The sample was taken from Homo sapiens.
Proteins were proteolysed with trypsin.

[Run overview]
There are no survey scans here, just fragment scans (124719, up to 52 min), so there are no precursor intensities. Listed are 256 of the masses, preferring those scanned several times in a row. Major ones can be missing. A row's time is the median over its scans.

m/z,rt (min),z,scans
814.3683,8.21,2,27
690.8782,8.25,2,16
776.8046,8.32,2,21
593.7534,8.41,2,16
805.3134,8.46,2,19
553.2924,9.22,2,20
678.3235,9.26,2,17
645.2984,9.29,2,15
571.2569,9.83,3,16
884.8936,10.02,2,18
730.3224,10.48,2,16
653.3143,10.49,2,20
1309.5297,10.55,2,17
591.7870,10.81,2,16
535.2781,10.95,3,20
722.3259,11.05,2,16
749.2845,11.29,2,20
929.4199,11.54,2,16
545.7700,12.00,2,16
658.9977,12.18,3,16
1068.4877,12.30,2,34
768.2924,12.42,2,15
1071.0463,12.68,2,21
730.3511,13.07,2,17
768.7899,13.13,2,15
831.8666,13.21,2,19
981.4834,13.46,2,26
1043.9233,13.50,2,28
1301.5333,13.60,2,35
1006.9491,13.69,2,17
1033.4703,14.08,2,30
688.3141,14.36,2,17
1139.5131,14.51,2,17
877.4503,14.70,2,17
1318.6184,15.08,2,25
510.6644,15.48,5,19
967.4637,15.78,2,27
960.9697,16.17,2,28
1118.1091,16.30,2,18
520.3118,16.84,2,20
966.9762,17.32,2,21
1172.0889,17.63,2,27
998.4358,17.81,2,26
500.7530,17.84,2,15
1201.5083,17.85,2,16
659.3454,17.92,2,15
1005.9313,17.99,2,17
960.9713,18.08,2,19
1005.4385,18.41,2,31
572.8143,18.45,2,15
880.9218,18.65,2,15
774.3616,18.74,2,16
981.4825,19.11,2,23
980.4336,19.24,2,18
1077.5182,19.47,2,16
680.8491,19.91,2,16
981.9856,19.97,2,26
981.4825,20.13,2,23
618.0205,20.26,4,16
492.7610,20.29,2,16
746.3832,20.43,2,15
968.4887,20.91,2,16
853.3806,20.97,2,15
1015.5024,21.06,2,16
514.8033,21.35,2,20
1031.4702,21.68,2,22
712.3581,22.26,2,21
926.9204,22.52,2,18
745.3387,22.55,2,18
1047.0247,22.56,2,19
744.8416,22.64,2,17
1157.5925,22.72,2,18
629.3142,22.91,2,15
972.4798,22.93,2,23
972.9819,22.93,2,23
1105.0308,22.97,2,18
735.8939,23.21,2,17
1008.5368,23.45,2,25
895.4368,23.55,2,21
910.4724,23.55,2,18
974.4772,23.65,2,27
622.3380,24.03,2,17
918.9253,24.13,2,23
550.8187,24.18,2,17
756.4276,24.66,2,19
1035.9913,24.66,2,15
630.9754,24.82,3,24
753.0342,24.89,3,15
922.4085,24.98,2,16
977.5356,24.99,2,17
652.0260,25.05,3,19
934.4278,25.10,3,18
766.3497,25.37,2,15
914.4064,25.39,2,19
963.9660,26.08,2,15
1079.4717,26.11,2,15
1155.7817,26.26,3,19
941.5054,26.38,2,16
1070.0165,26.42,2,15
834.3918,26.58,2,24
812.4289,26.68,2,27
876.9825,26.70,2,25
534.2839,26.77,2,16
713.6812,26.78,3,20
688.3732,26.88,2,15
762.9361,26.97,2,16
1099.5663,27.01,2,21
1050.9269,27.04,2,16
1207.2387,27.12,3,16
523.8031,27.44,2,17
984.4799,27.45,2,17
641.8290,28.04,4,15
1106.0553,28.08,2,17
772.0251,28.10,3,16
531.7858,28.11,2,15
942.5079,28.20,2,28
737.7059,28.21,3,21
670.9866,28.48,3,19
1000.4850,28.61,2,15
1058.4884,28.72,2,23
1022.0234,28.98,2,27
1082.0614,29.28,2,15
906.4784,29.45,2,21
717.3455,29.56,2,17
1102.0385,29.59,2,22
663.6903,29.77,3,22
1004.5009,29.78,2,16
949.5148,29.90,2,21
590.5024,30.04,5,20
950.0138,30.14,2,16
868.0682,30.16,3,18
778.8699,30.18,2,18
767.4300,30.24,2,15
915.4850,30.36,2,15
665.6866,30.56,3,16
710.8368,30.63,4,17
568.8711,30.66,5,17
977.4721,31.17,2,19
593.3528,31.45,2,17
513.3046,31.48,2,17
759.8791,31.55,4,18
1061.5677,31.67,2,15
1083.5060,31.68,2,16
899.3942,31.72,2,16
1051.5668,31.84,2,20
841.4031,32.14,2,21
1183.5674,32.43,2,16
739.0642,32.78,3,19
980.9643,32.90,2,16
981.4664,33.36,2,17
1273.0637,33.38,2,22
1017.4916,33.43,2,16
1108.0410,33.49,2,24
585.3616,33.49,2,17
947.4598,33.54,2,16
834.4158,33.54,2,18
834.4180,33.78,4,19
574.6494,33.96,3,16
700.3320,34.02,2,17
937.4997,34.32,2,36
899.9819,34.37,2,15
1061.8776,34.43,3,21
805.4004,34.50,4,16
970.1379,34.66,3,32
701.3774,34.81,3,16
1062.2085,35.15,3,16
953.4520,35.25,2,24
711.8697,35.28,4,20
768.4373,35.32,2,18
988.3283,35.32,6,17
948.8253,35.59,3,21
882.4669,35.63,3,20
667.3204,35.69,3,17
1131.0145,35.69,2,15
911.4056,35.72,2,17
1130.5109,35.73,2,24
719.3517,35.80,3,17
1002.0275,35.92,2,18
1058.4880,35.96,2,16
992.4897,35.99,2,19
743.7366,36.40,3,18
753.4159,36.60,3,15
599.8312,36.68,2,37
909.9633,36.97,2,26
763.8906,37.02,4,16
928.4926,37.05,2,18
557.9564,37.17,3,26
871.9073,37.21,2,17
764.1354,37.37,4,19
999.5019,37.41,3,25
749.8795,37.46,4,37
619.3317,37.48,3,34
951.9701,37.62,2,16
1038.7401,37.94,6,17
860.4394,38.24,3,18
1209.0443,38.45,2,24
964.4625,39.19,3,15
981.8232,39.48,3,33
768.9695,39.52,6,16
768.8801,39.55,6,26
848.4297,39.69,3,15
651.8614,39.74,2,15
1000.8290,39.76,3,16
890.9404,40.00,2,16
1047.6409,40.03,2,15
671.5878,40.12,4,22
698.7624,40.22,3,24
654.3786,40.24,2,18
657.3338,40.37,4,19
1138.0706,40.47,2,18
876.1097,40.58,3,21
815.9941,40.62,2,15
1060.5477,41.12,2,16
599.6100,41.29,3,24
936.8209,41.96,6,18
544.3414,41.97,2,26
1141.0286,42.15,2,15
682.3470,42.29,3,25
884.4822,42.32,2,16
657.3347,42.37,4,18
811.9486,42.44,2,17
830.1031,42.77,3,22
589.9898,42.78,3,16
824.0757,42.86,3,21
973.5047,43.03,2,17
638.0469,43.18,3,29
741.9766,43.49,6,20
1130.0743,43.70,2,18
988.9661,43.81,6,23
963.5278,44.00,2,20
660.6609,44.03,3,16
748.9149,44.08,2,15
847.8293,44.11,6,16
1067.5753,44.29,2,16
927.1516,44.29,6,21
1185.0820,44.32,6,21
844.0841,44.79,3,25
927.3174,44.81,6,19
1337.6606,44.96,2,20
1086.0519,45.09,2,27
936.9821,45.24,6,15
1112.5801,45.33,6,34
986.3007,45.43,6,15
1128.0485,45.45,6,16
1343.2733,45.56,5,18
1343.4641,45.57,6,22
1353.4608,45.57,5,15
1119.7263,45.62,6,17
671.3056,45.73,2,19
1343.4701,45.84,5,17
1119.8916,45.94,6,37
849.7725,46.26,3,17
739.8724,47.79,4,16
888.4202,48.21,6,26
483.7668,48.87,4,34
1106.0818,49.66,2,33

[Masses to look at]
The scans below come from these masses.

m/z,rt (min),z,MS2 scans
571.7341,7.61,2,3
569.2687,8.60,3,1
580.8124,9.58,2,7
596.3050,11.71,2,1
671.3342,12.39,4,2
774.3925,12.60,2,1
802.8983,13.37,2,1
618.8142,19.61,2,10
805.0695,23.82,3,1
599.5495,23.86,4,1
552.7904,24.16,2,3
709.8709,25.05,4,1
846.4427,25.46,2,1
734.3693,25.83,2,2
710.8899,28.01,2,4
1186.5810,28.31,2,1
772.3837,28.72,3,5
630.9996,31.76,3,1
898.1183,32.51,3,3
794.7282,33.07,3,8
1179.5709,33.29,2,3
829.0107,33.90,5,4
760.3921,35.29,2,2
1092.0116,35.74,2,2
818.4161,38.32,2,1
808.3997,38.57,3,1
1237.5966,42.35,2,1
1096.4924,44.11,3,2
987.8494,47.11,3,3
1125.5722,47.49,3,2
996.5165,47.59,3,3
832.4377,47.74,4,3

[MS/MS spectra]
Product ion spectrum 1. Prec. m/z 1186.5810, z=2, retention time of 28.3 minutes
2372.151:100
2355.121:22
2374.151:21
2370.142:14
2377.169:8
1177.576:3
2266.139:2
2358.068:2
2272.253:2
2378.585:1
Annotation: 1177.576 = precursor-H2O^2 | 2372.151 = precursor
Likeliest peptide: (cam)-QSNNKYAASSYLSLTPEQWK
Reliability: less likely, 20%
Also possible: QSNNK(cam)YAASSYLSLTPEQWK, less likely, 5%
The fragments leave the site open.

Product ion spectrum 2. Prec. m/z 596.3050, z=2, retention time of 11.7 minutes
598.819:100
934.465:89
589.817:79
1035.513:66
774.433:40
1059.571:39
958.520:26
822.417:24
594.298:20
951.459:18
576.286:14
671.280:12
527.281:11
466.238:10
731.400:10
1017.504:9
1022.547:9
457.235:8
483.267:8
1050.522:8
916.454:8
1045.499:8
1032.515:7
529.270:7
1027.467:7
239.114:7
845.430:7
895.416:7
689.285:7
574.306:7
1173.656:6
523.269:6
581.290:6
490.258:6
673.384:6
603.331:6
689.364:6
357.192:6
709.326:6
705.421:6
Annotation: 673.384 = y6 | 774.433 = y7 | 934.465 = y8 | 1035.513 = y9 | 1045.499 = b9 | 916.454 = y8-H2O | 1017.504 = y9-H2O
Likeliest peptide: (cam)-VTC(cam)TNAELVK
Reliability: more likely than not, 80%

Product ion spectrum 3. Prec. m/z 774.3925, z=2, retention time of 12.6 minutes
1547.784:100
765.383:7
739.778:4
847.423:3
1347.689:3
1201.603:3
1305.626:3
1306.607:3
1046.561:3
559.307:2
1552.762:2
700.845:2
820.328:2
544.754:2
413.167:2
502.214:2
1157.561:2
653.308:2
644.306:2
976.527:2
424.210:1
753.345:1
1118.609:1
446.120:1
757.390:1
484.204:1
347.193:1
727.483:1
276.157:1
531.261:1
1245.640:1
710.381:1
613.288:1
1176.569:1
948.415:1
Annotation: 276.157 = y2 | 347.193 = y3 | 847.423 = y7 | 1046.561 = y9 | 559.307 = y10^2 | 1347.689 = y12 | 502.214 = b5 | 544.754 = b10^2 | 1201.603 = b11 | 413.167 = b4-H2O | 484.204 = b5-H2O | 765.383 = precursor-H2O^2
Likeliest peptide: EATEAAKC(cam)NLLAEK
Reliability: almost certain, 99%

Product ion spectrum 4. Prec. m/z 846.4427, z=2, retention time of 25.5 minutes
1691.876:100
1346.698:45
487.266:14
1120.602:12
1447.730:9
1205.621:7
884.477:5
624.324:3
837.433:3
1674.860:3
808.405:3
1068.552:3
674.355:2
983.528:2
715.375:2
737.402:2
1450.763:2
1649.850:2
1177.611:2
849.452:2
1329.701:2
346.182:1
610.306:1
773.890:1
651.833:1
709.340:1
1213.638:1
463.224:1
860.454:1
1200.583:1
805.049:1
Annotation: 487.266 = y4 | 624.324 = y5 | 737.402 = y6 | 884.477 = y7 | 983.528 = y8 | 1120.602 = y9 | 1346.698 = y11 | 1447.730 = y12 | 346.182 = b3 | 709.340 = b6 | 808.405 = b7 | 1068.552 = b9 | 1205.621 = b10 | 651.833 = b11^2 | 715.375 = y12-H2O^2 | 1177.611 = a10 | 837.433 = precursor-H2O^2 | 1691.876 = precursor
Likeliest peptide: MLTPEHVFIHPGWK
Reliability: almost certain, 99%

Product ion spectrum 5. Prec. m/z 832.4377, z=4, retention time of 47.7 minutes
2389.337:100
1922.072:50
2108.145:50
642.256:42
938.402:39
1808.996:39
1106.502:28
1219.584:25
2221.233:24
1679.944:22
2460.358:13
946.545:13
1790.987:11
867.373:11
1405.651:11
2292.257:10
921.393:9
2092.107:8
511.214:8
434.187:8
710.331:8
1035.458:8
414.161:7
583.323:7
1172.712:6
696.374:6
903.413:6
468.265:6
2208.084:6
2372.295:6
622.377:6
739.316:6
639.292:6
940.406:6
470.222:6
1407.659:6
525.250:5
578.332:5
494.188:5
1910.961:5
Annotation: 583.323 = y5 | 946.545 = y8 | 1172.712 = y10 | 622.377 = y11^2 | 1679.944 = y15 | 1808.996 = y16 | 1922.072 = y17 | 2108.145 = y18 | 2221.233 = y19 | 2292.257 = y20 | 2389.337 = y21 | 2460.358 = y22 | 414.161 = b4 | 511.214 = b5 | 642.256 = b6 | 739.316 = b7 | 867.373 = b8 | 938.402 = b9 | 1035.458 = b10 | 1106.502 = b11 | 1219.584 = b12 | 1405.651 = b13 | 1790.987 = y16-H2O | 2372.295 = y21-NH3 | 494.188 = b5-NH3 | 525.250 = internal-PMPQA | 578.332 = internal-PQAPAL
Likeliest peptide: NPSDPMPQAPALWIETTAYALLHLLLHEGK
Reliability: highly likely, 95%

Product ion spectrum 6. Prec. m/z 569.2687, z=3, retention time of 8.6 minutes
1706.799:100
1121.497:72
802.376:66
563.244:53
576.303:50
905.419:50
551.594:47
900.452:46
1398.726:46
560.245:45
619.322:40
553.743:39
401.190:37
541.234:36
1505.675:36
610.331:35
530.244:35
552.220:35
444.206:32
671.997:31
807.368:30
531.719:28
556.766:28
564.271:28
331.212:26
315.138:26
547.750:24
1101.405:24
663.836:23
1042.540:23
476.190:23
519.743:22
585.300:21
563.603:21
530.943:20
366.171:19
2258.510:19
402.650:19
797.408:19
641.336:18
Annotation: 585.300 = y5 | 401.190 = y7^2 | 900.452 = y8 | 1505.675 = y12 | 905.419 = b7 | 1121.497 = b9 | 444.206 = b7-H2O^2 | 563.603 = precursor-NH3^3
Likeliest peptide: TVRW(diox)C(cam)AVSEHEATK
Reliability: less likely, 35%

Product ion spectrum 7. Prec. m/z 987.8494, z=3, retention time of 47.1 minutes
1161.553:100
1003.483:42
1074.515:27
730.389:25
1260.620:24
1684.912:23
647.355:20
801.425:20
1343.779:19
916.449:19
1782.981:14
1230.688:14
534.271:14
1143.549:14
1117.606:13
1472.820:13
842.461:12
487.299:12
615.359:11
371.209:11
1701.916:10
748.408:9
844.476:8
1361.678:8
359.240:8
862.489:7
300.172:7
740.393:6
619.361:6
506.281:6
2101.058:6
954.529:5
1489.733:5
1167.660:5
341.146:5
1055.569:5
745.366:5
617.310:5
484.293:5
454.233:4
Annotation: 359.240 = y3 | 487.299 = y4 | 615.359 = y5 | 730.389 = y6 | 801.425 = y7 | 916.449 = y8 | 1003.483 = y9 | 1074.515 = y10 | 1161.553 = y11 | 1260.620 = y12 | 1361.678 = y13 | 1489.733 = y14 | 745.366 = y14^2 | 2101.058 = y19 | 300.172 = b2 | 371.209 = b3 | 534.271 = b4 | 647.355 = b5 | 748.408 = b6 | 1117.606 = b9 | 1230.688 = b10 | 1343.779 = b11 | 1472.820 = b12 | 1701.916 = b14 | 1143.549 = y11-H2O | 1684.912 = b14-NH3 | 1782.981 = b15-H2O | 506.281 = a4 | 619.361 = a5
Likeliest peptide: LWAYLTIQQLLEQTVSASDADQQALR
Reliability: almost certain, 99%

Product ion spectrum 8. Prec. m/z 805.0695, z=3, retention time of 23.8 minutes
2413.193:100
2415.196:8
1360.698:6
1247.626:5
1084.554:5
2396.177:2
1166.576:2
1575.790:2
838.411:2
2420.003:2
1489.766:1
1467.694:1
Annotation: 838.411 = y8 | 1166.576 = y11 | 1084.554 = b9 | 1247.626 = b10 | 1360.698 = b11 | 1575.790 = b13 | 2413.193 = precursor
Likeliest peptide: RLIDQYGTHYLQSGSLGGEYR
Reliability: about even, 60%

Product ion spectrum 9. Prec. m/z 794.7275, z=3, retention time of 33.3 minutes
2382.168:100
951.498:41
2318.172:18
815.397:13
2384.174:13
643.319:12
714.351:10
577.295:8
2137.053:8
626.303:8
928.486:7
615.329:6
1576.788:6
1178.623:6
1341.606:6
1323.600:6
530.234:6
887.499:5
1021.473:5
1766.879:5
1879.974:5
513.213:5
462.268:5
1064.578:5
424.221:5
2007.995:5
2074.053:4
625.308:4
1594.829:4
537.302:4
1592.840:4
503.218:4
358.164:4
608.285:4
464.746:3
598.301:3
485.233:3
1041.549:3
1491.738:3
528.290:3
Annotation: 462.268 = y4 | 577.295 = y5 | 714.351 = y6 | 815.397 = y7 | 928.486 = y8 | 464.746 = y8^2 | 1491.738 = y13 | 1766.879 = y15 | 1879.974 = y16 | 503.218 = b4 | 1341.606 = b11 | 2074.053 = y18-CH4SO | 1323.600 = b11-H2O | 2382.168 = precursor
Likeliest peptide: MLEEIM(ox)KYEASILTHDSSIR
Reliability: highly likely, 90%

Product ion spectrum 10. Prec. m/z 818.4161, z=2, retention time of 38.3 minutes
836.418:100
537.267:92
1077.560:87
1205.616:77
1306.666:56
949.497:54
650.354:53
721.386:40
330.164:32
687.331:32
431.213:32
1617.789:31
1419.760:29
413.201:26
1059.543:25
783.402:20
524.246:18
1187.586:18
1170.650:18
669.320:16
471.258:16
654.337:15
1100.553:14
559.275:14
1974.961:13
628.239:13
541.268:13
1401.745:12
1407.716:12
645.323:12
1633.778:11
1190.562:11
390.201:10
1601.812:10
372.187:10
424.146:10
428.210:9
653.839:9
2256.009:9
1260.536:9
Annotation: 390.201 = y3 | 537.267 = y4 | 650.354 = y5 | 721.386 = y6 | 836.418 = y7 | 949.497 = y8 | 1077.560 = y9 | 1205.616 = y10 | 1306.666 = y11 | 653.839 = y11^2 | 1419.760 = y12 | 330.164 = b3 | 431.213 = b4 | 559.275 = b5 | 687.331 = b6 | 372.187 = y3-H2O | 1059.543 = y9-H2O | 1187.586 = y10-H2O | 645.323 = y11-NH3^2 | 1401.745 = y12-H2O | 413.201 = b4-H2O | 541.268 = b5-H2O | 669.320 = b6-H2O | 783.402 = b7-NH3 | 471.258 = internal-LTQQ
Likeliest peptide: SELTQQLN(deam)ALFQDK
Reliability: almost certain, 99%

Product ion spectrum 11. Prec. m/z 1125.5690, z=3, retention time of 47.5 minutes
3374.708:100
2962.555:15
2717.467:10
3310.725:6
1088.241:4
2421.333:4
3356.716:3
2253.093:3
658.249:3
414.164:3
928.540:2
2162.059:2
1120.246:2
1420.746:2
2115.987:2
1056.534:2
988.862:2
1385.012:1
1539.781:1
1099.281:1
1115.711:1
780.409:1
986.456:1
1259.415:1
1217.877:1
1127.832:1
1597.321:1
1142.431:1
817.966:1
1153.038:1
Annotation: 2421.333 = y21 | 2717.467 = y24 | 414.164 = b4 | 658.249 = b6 | 928.540 = y8-H2O | 3374.708 = precursor
Likeliest peptide: NPSDPM(ox)PQAPALW(diox)IETTAYALLHLLLHEGK
Reliability: less likely, 25%
Also possible: NPSDP(ox)MPQAPALW(diox)IETTAYALLHLLLHEGK, less likely, 10%
The fragments leave the site open.

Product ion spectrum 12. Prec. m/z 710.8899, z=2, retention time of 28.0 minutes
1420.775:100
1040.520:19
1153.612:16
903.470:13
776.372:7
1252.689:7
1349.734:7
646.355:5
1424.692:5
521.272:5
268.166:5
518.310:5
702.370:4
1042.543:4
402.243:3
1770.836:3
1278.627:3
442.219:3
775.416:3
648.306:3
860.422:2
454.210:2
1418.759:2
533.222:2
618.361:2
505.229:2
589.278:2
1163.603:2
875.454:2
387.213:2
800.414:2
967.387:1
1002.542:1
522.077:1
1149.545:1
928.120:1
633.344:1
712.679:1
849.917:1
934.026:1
Annotation: 402.243 = y4 | 903.470 = y8 | 1040.520 = y9 | 1153.612 = y10 | 1252.689 = y11 | 1349.734 = y12 | 268.166 = b3 | 518.310 = b5 | 646.355 = b6 | 775.416 = b7 | 702.370 = precursor-NH3^2 | 1420.775 = precursor
Likeliest peptide: APVIHQEMIGGLR
Reliability: almost certain, 99%

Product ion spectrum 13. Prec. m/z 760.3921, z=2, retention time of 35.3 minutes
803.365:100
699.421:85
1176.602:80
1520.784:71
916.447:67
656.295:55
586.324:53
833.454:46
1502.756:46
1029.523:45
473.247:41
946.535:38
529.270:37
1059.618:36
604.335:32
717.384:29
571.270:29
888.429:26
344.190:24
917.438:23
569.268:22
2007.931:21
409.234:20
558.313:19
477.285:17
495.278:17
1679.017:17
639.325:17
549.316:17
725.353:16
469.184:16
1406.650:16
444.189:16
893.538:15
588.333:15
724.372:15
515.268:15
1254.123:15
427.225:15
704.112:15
Annotation: 409.234 = y3 | 569.268 = y4 | 656.295 = y5 | 803.365 = y6 | 916.447 = y7 | 1029.523 = y8 | 515.268 = y8^2 | 1176.602 = y9 | 639.325 = y10^2 | 604.335 = b5 | 473.247 = b4-H2O | 586.324 = b5-H2O | 699.421 = b6-H2O
Likeliest peptide: ELTFLLFSC(cam)PHR
Reliability: almost certain, 99%

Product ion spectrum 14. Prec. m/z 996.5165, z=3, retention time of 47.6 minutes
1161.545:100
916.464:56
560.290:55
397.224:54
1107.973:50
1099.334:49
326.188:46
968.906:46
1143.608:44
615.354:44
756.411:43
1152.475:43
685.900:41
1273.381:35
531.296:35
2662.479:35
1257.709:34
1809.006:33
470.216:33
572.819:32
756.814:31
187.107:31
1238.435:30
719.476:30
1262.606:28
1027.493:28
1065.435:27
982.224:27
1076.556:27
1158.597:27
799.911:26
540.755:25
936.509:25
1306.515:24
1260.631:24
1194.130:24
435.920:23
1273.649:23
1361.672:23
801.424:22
Annotation: 615.354 = y5 | 801.424 = y7 | 916.464 = y8 | 1161.545 = y11 | 1260.631 = y12 | 1361.672 = y13 | 326.188 = b2 | 397.224 = b3 | 560.290 = b4 | 1143.608 = b9 | 756.411 = b6-H2O | 1809.006 = b15-H2O
Likeliest peptide: (+26)-LWAYLTIQQLLEQTVSASDADQQALR
Reliability: about even, 40%

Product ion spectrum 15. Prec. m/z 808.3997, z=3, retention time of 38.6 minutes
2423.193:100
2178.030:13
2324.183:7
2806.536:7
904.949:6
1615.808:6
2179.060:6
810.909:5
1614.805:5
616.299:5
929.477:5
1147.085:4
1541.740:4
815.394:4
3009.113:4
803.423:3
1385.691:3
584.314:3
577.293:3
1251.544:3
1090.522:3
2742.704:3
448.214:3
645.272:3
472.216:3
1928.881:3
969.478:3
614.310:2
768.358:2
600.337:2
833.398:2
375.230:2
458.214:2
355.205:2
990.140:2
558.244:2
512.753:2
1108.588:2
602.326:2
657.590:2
Annotation: 375.230 = y3 | 577.293 = y5 | 815.394 = y7 | 1385.691 = y12 | 2179.060 = y18 | 616.299 = b5 | 2423.193 = precursor
Likeliest peptide: MLEEIMKYE(cam)ASILTHDSSIR
Reliability: less likely, 30%

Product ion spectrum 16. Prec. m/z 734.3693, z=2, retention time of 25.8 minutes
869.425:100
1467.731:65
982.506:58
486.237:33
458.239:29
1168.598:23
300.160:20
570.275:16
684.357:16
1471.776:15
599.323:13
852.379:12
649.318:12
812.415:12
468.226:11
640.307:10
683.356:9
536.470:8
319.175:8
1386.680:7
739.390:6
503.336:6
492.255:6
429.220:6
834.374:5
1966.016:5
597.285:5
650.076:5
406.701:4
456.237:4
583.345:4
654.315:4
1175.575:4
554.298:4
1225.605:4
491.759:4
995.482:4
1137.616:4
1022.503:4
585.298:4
Annotation: 982.506 = y8 | 491.759 = y8^2 | 1168.598 = y9 | 649.318 = y10^2 | 300.160 = b3 | 486.237 = b4 | 585.298 = b5 | 640.307 = y10-H2O^2 | 468.226 = b4-H2O | 458.239 = a4 | 1467.731 = precursor
Likeliest peptide: LGEWVGLC(cam)KIDR plus a sodium ion in place of a proton (+21.982 Da), site not determined
Reliability: about even, 40%

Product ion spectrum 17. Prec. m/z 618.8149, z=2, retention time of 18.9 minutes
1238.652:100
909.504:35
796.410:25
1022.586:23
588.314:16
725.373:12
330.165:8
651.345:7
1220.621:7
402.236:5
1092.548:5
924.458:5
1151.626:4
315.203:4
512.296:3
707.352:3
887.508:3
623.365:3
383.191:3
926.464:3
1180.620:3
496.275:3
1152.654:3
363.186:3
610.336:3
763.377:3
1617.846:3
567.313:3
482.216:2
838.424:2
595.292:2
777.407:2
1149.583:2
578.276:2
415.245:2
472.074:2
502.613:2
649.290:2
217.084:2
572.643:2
Annotation: 595.292 = y5 | 383.191 = y7^2 | 1149.583 = y11 | 217.084 = b2 | 330.165 = b3 | 649.290 = y6-NH3
Likeliest peptide: SELAAVASEFGR
Reliability: about even, 55%

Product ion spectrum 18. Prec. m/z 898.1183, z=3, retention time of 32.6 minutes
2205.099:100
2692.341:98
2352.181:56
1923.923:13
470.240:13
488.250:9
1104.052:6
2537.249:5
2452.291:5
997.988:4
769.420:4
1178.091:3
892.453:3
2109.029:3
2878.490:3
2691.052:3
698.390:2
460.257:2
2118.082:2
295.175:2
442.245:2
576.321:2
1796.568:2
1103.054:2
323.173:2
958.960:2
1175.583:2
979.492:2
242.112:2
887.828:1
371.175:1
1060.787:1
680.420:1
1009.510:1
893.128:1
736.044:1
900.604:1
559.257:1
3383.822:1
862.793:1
Annotation: 576.321 = y5 | 1923.923 = y18 | 997.988 = y19^2 | 2205.099 = y21 | 1103.054 = y21^2 | 2352.181 = y22 | 242.112 = b3 | 488.250 = b5 | 698.390 = b7 | 769.420 = b8 | 323.173 = b4-H2O | 470.240 = b5-H2O | 460.257 = a5 | 892.453 = precursor-NH3^3 | 2692.341 = precursor
Likeliest peptide: GPSVFPLAPC(cam)SRSTSESTAALGC(cam)LVK
Reliability: about even, 60%

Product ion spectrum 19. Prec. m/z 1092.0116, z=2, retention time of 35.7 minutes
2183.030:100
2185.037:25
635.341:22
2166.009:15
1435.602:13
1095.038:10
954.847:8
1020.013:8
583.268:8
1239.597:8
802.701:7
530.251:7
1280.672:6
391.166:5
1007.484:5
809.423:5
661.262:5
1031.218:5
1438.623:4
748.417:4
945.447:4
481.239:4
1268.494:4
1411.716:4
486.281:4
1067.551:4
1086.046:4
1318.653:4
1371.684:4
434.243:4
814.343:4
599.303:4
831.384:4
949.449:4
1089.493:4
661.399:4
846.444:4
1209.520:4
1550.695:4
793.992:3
Annotation: 583.268 = y5 | 814.343 = y7 | 1435.602 = y12 | 831.384 = y14^2 | 635.341 = b6 | 748.417 = b7
Likeliest peptide: LSSSFIITQNMFC(cam)AGYDTK
Reliability: highly likely, 90%

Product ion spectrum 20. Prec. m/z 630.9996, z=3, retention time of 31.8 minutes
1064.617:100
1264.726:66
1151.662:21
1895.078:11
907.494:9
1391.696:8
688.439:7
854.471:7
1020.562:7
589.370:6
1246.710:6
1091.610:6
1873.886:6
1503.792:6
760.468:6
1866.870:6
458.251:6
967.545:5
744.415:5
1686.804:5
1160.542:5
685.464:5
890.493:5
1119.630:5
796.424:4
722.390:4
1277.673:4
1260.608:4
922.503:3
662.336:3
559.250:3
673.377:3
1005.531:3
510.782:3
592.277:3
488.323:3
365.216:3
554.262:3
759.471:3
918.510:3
Annotation: 458.251 = y3 | 673.377 = y5 | 744.415 = y6 | 907.494 = y7 | 1020.562 = y8 | 510.782 = y8^2 | 1091.610 = y9 | 1277.673 = y11 | 1391.696 = y12 | 796.424 = y14^2
Likeliest peptide: WLSINGEAIYASKPWR
Reliability: almost certain, 99%

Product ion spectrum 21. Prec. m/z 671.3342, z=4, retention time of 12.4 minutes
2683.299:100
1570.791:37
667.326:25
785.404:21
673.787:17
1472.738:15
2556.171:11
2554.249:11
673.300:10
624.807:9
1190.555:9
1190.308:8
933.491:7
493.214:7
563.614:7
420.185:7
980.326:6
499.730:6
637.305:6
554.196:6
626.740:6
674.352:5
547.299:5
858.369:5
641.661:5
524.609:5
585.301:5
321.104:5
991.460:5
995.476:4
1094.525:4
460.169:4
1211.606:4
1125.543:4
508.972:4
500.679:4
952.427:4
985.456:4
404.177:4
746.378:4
Annotation: 933.491 = y8 | 1190.555 = y10 | 1472.738 = y13 | 785.404 = y14^2 | 2554.249 = y23 | 673.300 = b6 | 985.456 = b9 | 420.185 = b8-H2O^2
Likeliest peptide: KC(cam)SAPEPSQKPPGKPC(cam)PGLAYEQR
Reliability: highly likely, 90%

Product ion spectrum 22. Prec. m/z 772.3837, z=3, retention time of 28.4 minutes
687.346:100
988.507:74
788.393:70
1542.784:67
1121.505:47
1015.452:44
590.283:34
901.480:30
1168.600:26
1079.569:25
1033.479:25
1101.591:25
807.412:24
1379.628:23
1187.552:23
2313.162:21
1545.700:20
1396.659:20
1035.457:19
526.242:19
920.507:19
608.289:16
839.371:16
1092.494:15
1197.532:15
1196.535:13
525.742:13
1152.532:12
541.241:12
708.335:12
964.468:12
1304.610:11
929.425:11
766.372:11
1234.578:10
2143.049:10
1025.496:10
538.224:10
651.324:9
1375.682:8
Annotation: 687.346 = y5 | 788.393 = y6 | 901.480 = y7 | 988.507 = y8 | 1101.591 = y9 | 526.242 = b10^2 | 1033.479 = b10-H2O | 1196.535 = b11-H2O | 1396.659 = b13-H2O | 766.372 = precursor-H2O^3 | 541.241 = internal-PEQW | 1197.532 = b11-H2O iso1
Likeliest peptide: QSNNKYAASSYLSLTPEQWK
Reliability: highly likely, 90%

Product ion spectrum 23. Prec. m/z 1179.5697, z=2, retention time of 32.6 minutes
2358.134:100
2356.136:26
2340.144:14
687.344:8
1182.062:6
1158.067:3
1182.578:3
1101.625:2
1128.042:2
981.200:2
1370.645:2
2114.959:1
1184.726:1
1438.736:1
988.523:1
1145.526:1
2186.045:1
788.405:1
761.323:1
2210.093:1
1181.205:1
Annotation: 687.344 = y5 | 788.405 = y6 | 988.523 = y8 | 1101.625 = y9 | 1438.736 = y12 | 1370.645 = b12 | 761.323 = b6-NH3
Likeliest peptide: (carb)-QSNNKYAASSYLSLTPEQWK
Reliability: less likely, 30%
Also possible: QSNNK(carb)YAASSYLSLTPEQWK, less likely, 5%
The fragments leave the site open.

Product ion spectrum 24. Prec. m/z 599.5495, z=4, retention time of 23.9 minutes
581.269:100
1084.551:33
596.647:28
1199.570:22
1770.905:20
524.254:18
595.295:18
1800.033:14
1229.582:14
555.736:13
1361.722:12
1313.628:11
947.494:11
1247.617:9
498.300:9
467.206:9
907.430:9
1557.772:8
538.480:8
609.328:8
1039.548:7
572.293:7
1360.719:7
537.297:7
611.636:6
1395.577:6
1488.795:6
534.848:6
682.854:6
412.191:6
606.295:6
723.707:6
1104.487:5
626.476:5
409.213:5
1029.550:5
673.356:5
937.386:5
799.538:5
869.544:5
Annotation: 524.254 = y4 | 581.269 = y5 | 907.430 = y9 | 498.300 = b4 | 947.494 = b8 | 1084.551 = b9 | 1247.617 = b10 | 1360.719 = b11 | 1557.772 = b13 | 609.328 = b5-NH3 | 1229.582 = b10-H2O | 595.295 = precursor-NH3^4
Likeliest peptide: RLIDQYGTHYLQS(-h2o)GSLGGEYR
Reliability: less likely, 20%
Also possible: RLIDQYGTHYLQSGS(-h2o)LGGEYR, less likely, 15%
The fragments leave the site open.

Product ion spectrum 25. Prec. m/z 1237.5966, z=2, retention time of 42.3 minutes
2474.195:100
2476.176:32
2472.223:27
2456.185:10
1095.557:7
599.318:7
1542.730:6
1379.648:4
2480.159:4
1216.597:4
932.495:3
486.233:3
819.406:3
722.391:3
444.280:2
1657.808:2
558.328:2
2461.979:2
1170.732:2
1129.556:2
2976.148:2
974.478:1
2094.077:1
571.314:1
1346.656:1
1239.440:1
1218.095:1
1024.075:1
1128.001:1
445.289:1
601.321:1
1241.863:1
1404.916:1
Annotation: 444.280 = y4 | 558.328 = y5 | 1129.556 = y10 | 1216.597 = y11 | 1379.648 = y12 | 1542.730 = y13 | 486.233 = b4 | 599.318 = b5 | 819.406 = b7 | 932.495 = b8 | 1095.557 = b9 | 2474.195 = precursor
Likeliest peptide: GLEWIGYIYYSGSTYYNPSLK
Reliability: highly likely, 90%

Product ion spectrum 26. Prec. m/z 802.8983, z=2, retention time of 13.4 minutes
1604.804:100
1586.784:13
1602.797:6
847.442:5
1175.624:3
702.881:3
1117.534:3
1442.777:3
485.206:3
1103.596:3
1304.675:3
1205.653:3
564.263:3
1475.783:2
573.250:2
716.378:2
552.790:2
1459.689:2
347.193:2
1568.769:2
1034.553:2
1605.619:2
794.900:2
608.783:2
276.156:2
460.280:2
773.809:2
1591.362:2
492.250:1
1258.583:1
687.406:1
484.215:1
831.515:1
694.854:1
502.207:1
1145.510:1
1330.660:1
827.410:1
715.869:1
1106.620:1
Annotation: 276.156 = y2 | 347.193 = y3 | 460.280 = y4 | 687.406 = y6 | 847.442 = y7 | 1103.596 = y9 | 502.207 = b5 | 573.250 = b6 | 1145.510 = b10 | 564.263 = b10-H2O^2 | 1117.534 = a10 | 1604.804 = precursor
Likeliest peptide: EATEAAK(cam)C(cam)NLLAEK
Reliability: about even, 40%

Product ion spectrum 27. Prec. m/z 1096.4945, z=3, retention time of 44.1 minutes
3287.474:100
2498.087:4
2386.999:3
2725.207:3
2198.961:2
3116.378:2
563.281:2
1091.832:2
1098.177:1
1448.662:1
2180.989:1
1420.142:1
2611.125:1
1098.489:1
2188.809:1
Annotation: 2498.087 = y21 | 2611.125 = y22 | 2725.207 = y23 | 563.281 = b6 | 3287.474 = precursor
Likeliest peptide: TAGYGINILGM(ox)DPLSTPFDNEFYNGLC(cam)NR with a sodium ion in place of a proton (+21.982 Da); the site is not settled
Reliability: less likely, 30%
Also possible: C(cam)VEADC(cam)GQM(ox)QEELDLTISAETRKQTAC(cam)K, less likely, 5%; TAGYGINILGMDP(ox)LSTPFDNEFYNGLC(cam)NR and a sodium ion in place of a proton (+21.982 Da), position not fixed by the fragments, less likely, 5%; TAGYGINILGMDPLSTP(ox)FDNEFYNGLC(cam)NR with a sodium ion in place of a proton (+21.982 Da) (unlocalised), less likely, 5%

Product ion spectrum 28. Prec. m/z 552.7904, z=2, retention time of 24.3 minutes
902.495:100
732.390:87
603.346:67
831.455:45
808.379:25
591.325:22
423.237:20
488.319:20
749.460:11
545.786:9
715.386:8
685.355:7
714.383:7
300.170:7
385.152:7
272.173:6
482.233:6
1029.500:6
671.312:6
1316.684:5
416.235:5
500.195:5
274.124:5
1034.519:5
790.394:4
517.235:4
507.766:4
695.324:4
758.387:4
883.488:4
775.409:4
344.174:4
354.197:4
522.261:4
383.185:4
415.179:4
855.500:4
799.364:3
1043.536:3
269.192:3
Annotation: 488.319 = y4 | 603.346 = y5 | 732.390 = y6 | 831.455 = y7 | 416.235 = y7^2 | 902.495 = y8 | 274.124 = b3 | 714.383 = y6-H2O
Likeliest peptide: AMAVEDIISR
Reliability: almost certain, 99%

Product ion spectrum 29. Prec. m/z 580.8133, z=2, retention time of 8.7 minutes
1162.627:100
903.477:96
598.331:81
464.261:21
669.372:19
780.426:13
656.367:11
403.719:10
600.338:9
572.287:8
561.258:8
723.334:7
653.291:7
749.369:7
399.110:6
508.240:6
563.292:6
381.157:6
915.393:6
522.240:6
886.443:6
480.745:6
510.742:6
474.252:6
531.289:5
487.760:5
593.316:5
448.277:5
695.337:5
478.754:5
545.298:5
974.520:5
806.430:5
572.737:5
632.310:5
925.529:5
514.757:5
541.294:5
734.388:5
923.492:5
Annotation: 598.331 = y6 | 669.372 = y7 | 806.430 = y8 | 403.719 = y8^2 | 903.477 = y9 | 974.520 = y10 | 487.760 = y10^2 | 563.292 = b6 | 886.443 = y9-NH3 | 478.754 = y10-H2O^2 | 474.252 = b5-H2O
Likeliest peptide: SVAPHAPASPAR
Reliability: highly likely, 90%

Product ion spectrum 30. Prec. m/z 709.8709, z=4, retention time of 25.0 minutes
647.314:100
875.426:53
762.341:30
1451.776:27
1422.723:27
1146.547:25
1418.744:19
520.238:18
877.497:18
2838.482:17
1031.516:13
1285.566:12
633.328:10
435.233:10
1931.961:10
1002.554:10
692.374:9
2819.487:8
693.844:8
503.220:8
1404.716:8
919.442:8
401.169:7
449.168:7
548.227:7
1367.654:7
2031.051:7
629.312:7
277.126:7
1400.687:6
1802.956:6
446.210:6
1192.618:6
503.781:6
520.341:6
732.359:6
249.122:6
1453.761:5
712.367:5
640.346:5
Annotation: 520.341 = y4 | 1451.776 = y12 | 1802.956 = y15 | 1931.961 = y16 | 2031.051 = y17 | 692.374 = b5 | 1367.654 = b11-H2O
Likeliest peptide: FRKPYNVESYTPQTQGKYEFILK
Reliability: highly likely, 90%

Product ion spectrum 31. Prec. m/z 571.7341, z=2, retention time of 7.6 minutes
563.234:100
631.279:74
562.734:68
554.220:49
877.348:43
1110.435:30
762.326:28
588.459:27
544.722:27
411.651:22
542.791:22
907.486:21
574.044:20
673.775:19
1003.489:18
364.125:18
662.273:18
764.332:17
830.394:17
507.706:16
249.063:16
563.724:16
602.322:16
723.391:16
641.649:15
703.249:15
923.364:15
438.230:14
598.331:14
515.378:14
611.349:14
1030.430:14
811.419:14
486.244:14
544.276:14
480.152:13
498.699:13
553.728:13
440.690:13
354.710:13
Annotation: 631.279 = y5 | 762.326 = y6 | 877.348 = y7 | 507.706 = y8^2 | 498.699 = y8-H2O^2 | 364.125 = b3-NH3 | 562.734 = precursor-H2O^2 | 563.234 = precursor-NH3^2
Likeliest peptide: QHDMGHMMR
Reliability: almost certain, 98%

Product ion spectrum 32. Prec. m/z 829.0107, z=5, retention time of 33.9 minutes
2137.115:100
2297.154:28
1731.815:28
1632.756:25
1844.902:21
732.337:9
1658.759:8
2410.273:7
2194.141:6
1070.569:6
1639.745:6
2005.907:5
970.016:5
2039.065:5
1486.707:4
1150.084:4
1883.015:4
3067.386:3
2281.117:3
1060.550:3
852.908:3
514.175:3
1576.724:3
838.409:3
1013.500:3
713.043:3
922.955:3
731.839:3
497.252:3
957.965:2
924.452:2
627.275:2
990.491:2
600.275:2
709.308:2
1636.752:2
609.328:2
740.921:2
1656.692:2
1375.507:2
Annotation: -
Likeliest peptide: no reliable match

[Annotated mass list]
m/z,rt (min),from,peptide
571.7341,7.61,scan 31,QHDMGHMMR
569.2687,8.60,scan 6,TVRW(diox)C(cam)AVSEHEATK (only a guess)
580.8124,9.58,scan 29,SVAPHAPASPAR
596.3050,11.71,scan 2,(cam)-VTC(cam)TNAELVK (uncertain)
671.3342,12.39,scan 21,KC(cam)SAPEPSQKPPGKPC(cam)PGLAYEQR
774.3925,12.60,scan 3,EATEAAKC(cam)NLLAEK
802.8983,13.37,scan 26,EATEAAK(cam)C(cam)NLLAEK (only a guess)
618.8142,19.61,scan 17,SELAAVASEFGR (uncertain)
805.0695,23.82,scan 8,RLIDQYGTHYLQSGSLGGEYR (uncertain)
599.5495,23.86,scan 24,RLIDQYGTHYLQS(-h2o)GSLGGEYR (only a guess)
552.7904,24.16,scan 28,AMAVEDIISR
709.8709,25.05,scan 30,FRKPYNVESYTPQTQGKYEFILK
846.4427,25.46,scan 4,MLTPEHVFIHPGWK
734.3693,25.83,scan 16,LGEWVGLC(cam)KIDR with a sodium ion in place of a proton (+21.982 Da) (unlocalised) (only a guess)
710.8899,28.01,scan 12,APVIHQEMIGGLR
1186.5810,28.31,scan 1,(cam)-QSNNKYAASSYLSLTPEQWK (only a guess)
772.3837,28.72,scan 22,QSNNKYAASSYLSLTPEQWK
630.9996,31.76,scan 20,WLSINGEAIYASKPWR
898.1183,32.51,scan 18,GPSVFPLAPC(cam)SRSTSESTAALGC(cam)LVK (uncertain)
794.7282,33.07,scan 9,MLEEIM(ox)KYEASILTHDSSIR
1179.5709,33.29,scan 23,(carb)-QSNNKYAASSYLSLTPEQWK (only a guess)
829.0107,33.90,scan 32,unassigned
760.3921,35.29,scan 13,ELTFLLFSC(cam)PHR
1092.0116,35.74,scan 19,LSSSFIITQNMFC(cam)AGYDTK
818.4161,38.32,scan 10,SELTQQLN(deam)ALFQDK
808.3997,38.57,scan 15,MLEEIMKYE(cam)ASILTHDSSIR (only a guess)
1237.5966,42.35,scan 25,GLEWIGYIYYSGSTYYNPSLK
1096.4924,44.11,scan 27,"TAGYGINILGM(ox)DPLSTPFDNEFYNGLC(cam)NR, carrying a sodium ion in place of a proton (+21.982 Da) at an undetermined site (only a guess)"
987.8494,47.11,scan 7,LWAYLTIQQLLEQTVSASDADQQALR
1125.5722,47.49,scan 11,NPSDPM(ox)PQAPALW(diox)IETTAYALLHLLLHEGK (only a guess)
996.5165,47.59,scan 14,(+26)-LWAYLTIQQLLEQTVSASDADQQALR (only a guess)
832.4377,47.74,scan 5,NPSDPMPQAPALWIETTAYALLHLLLHEGK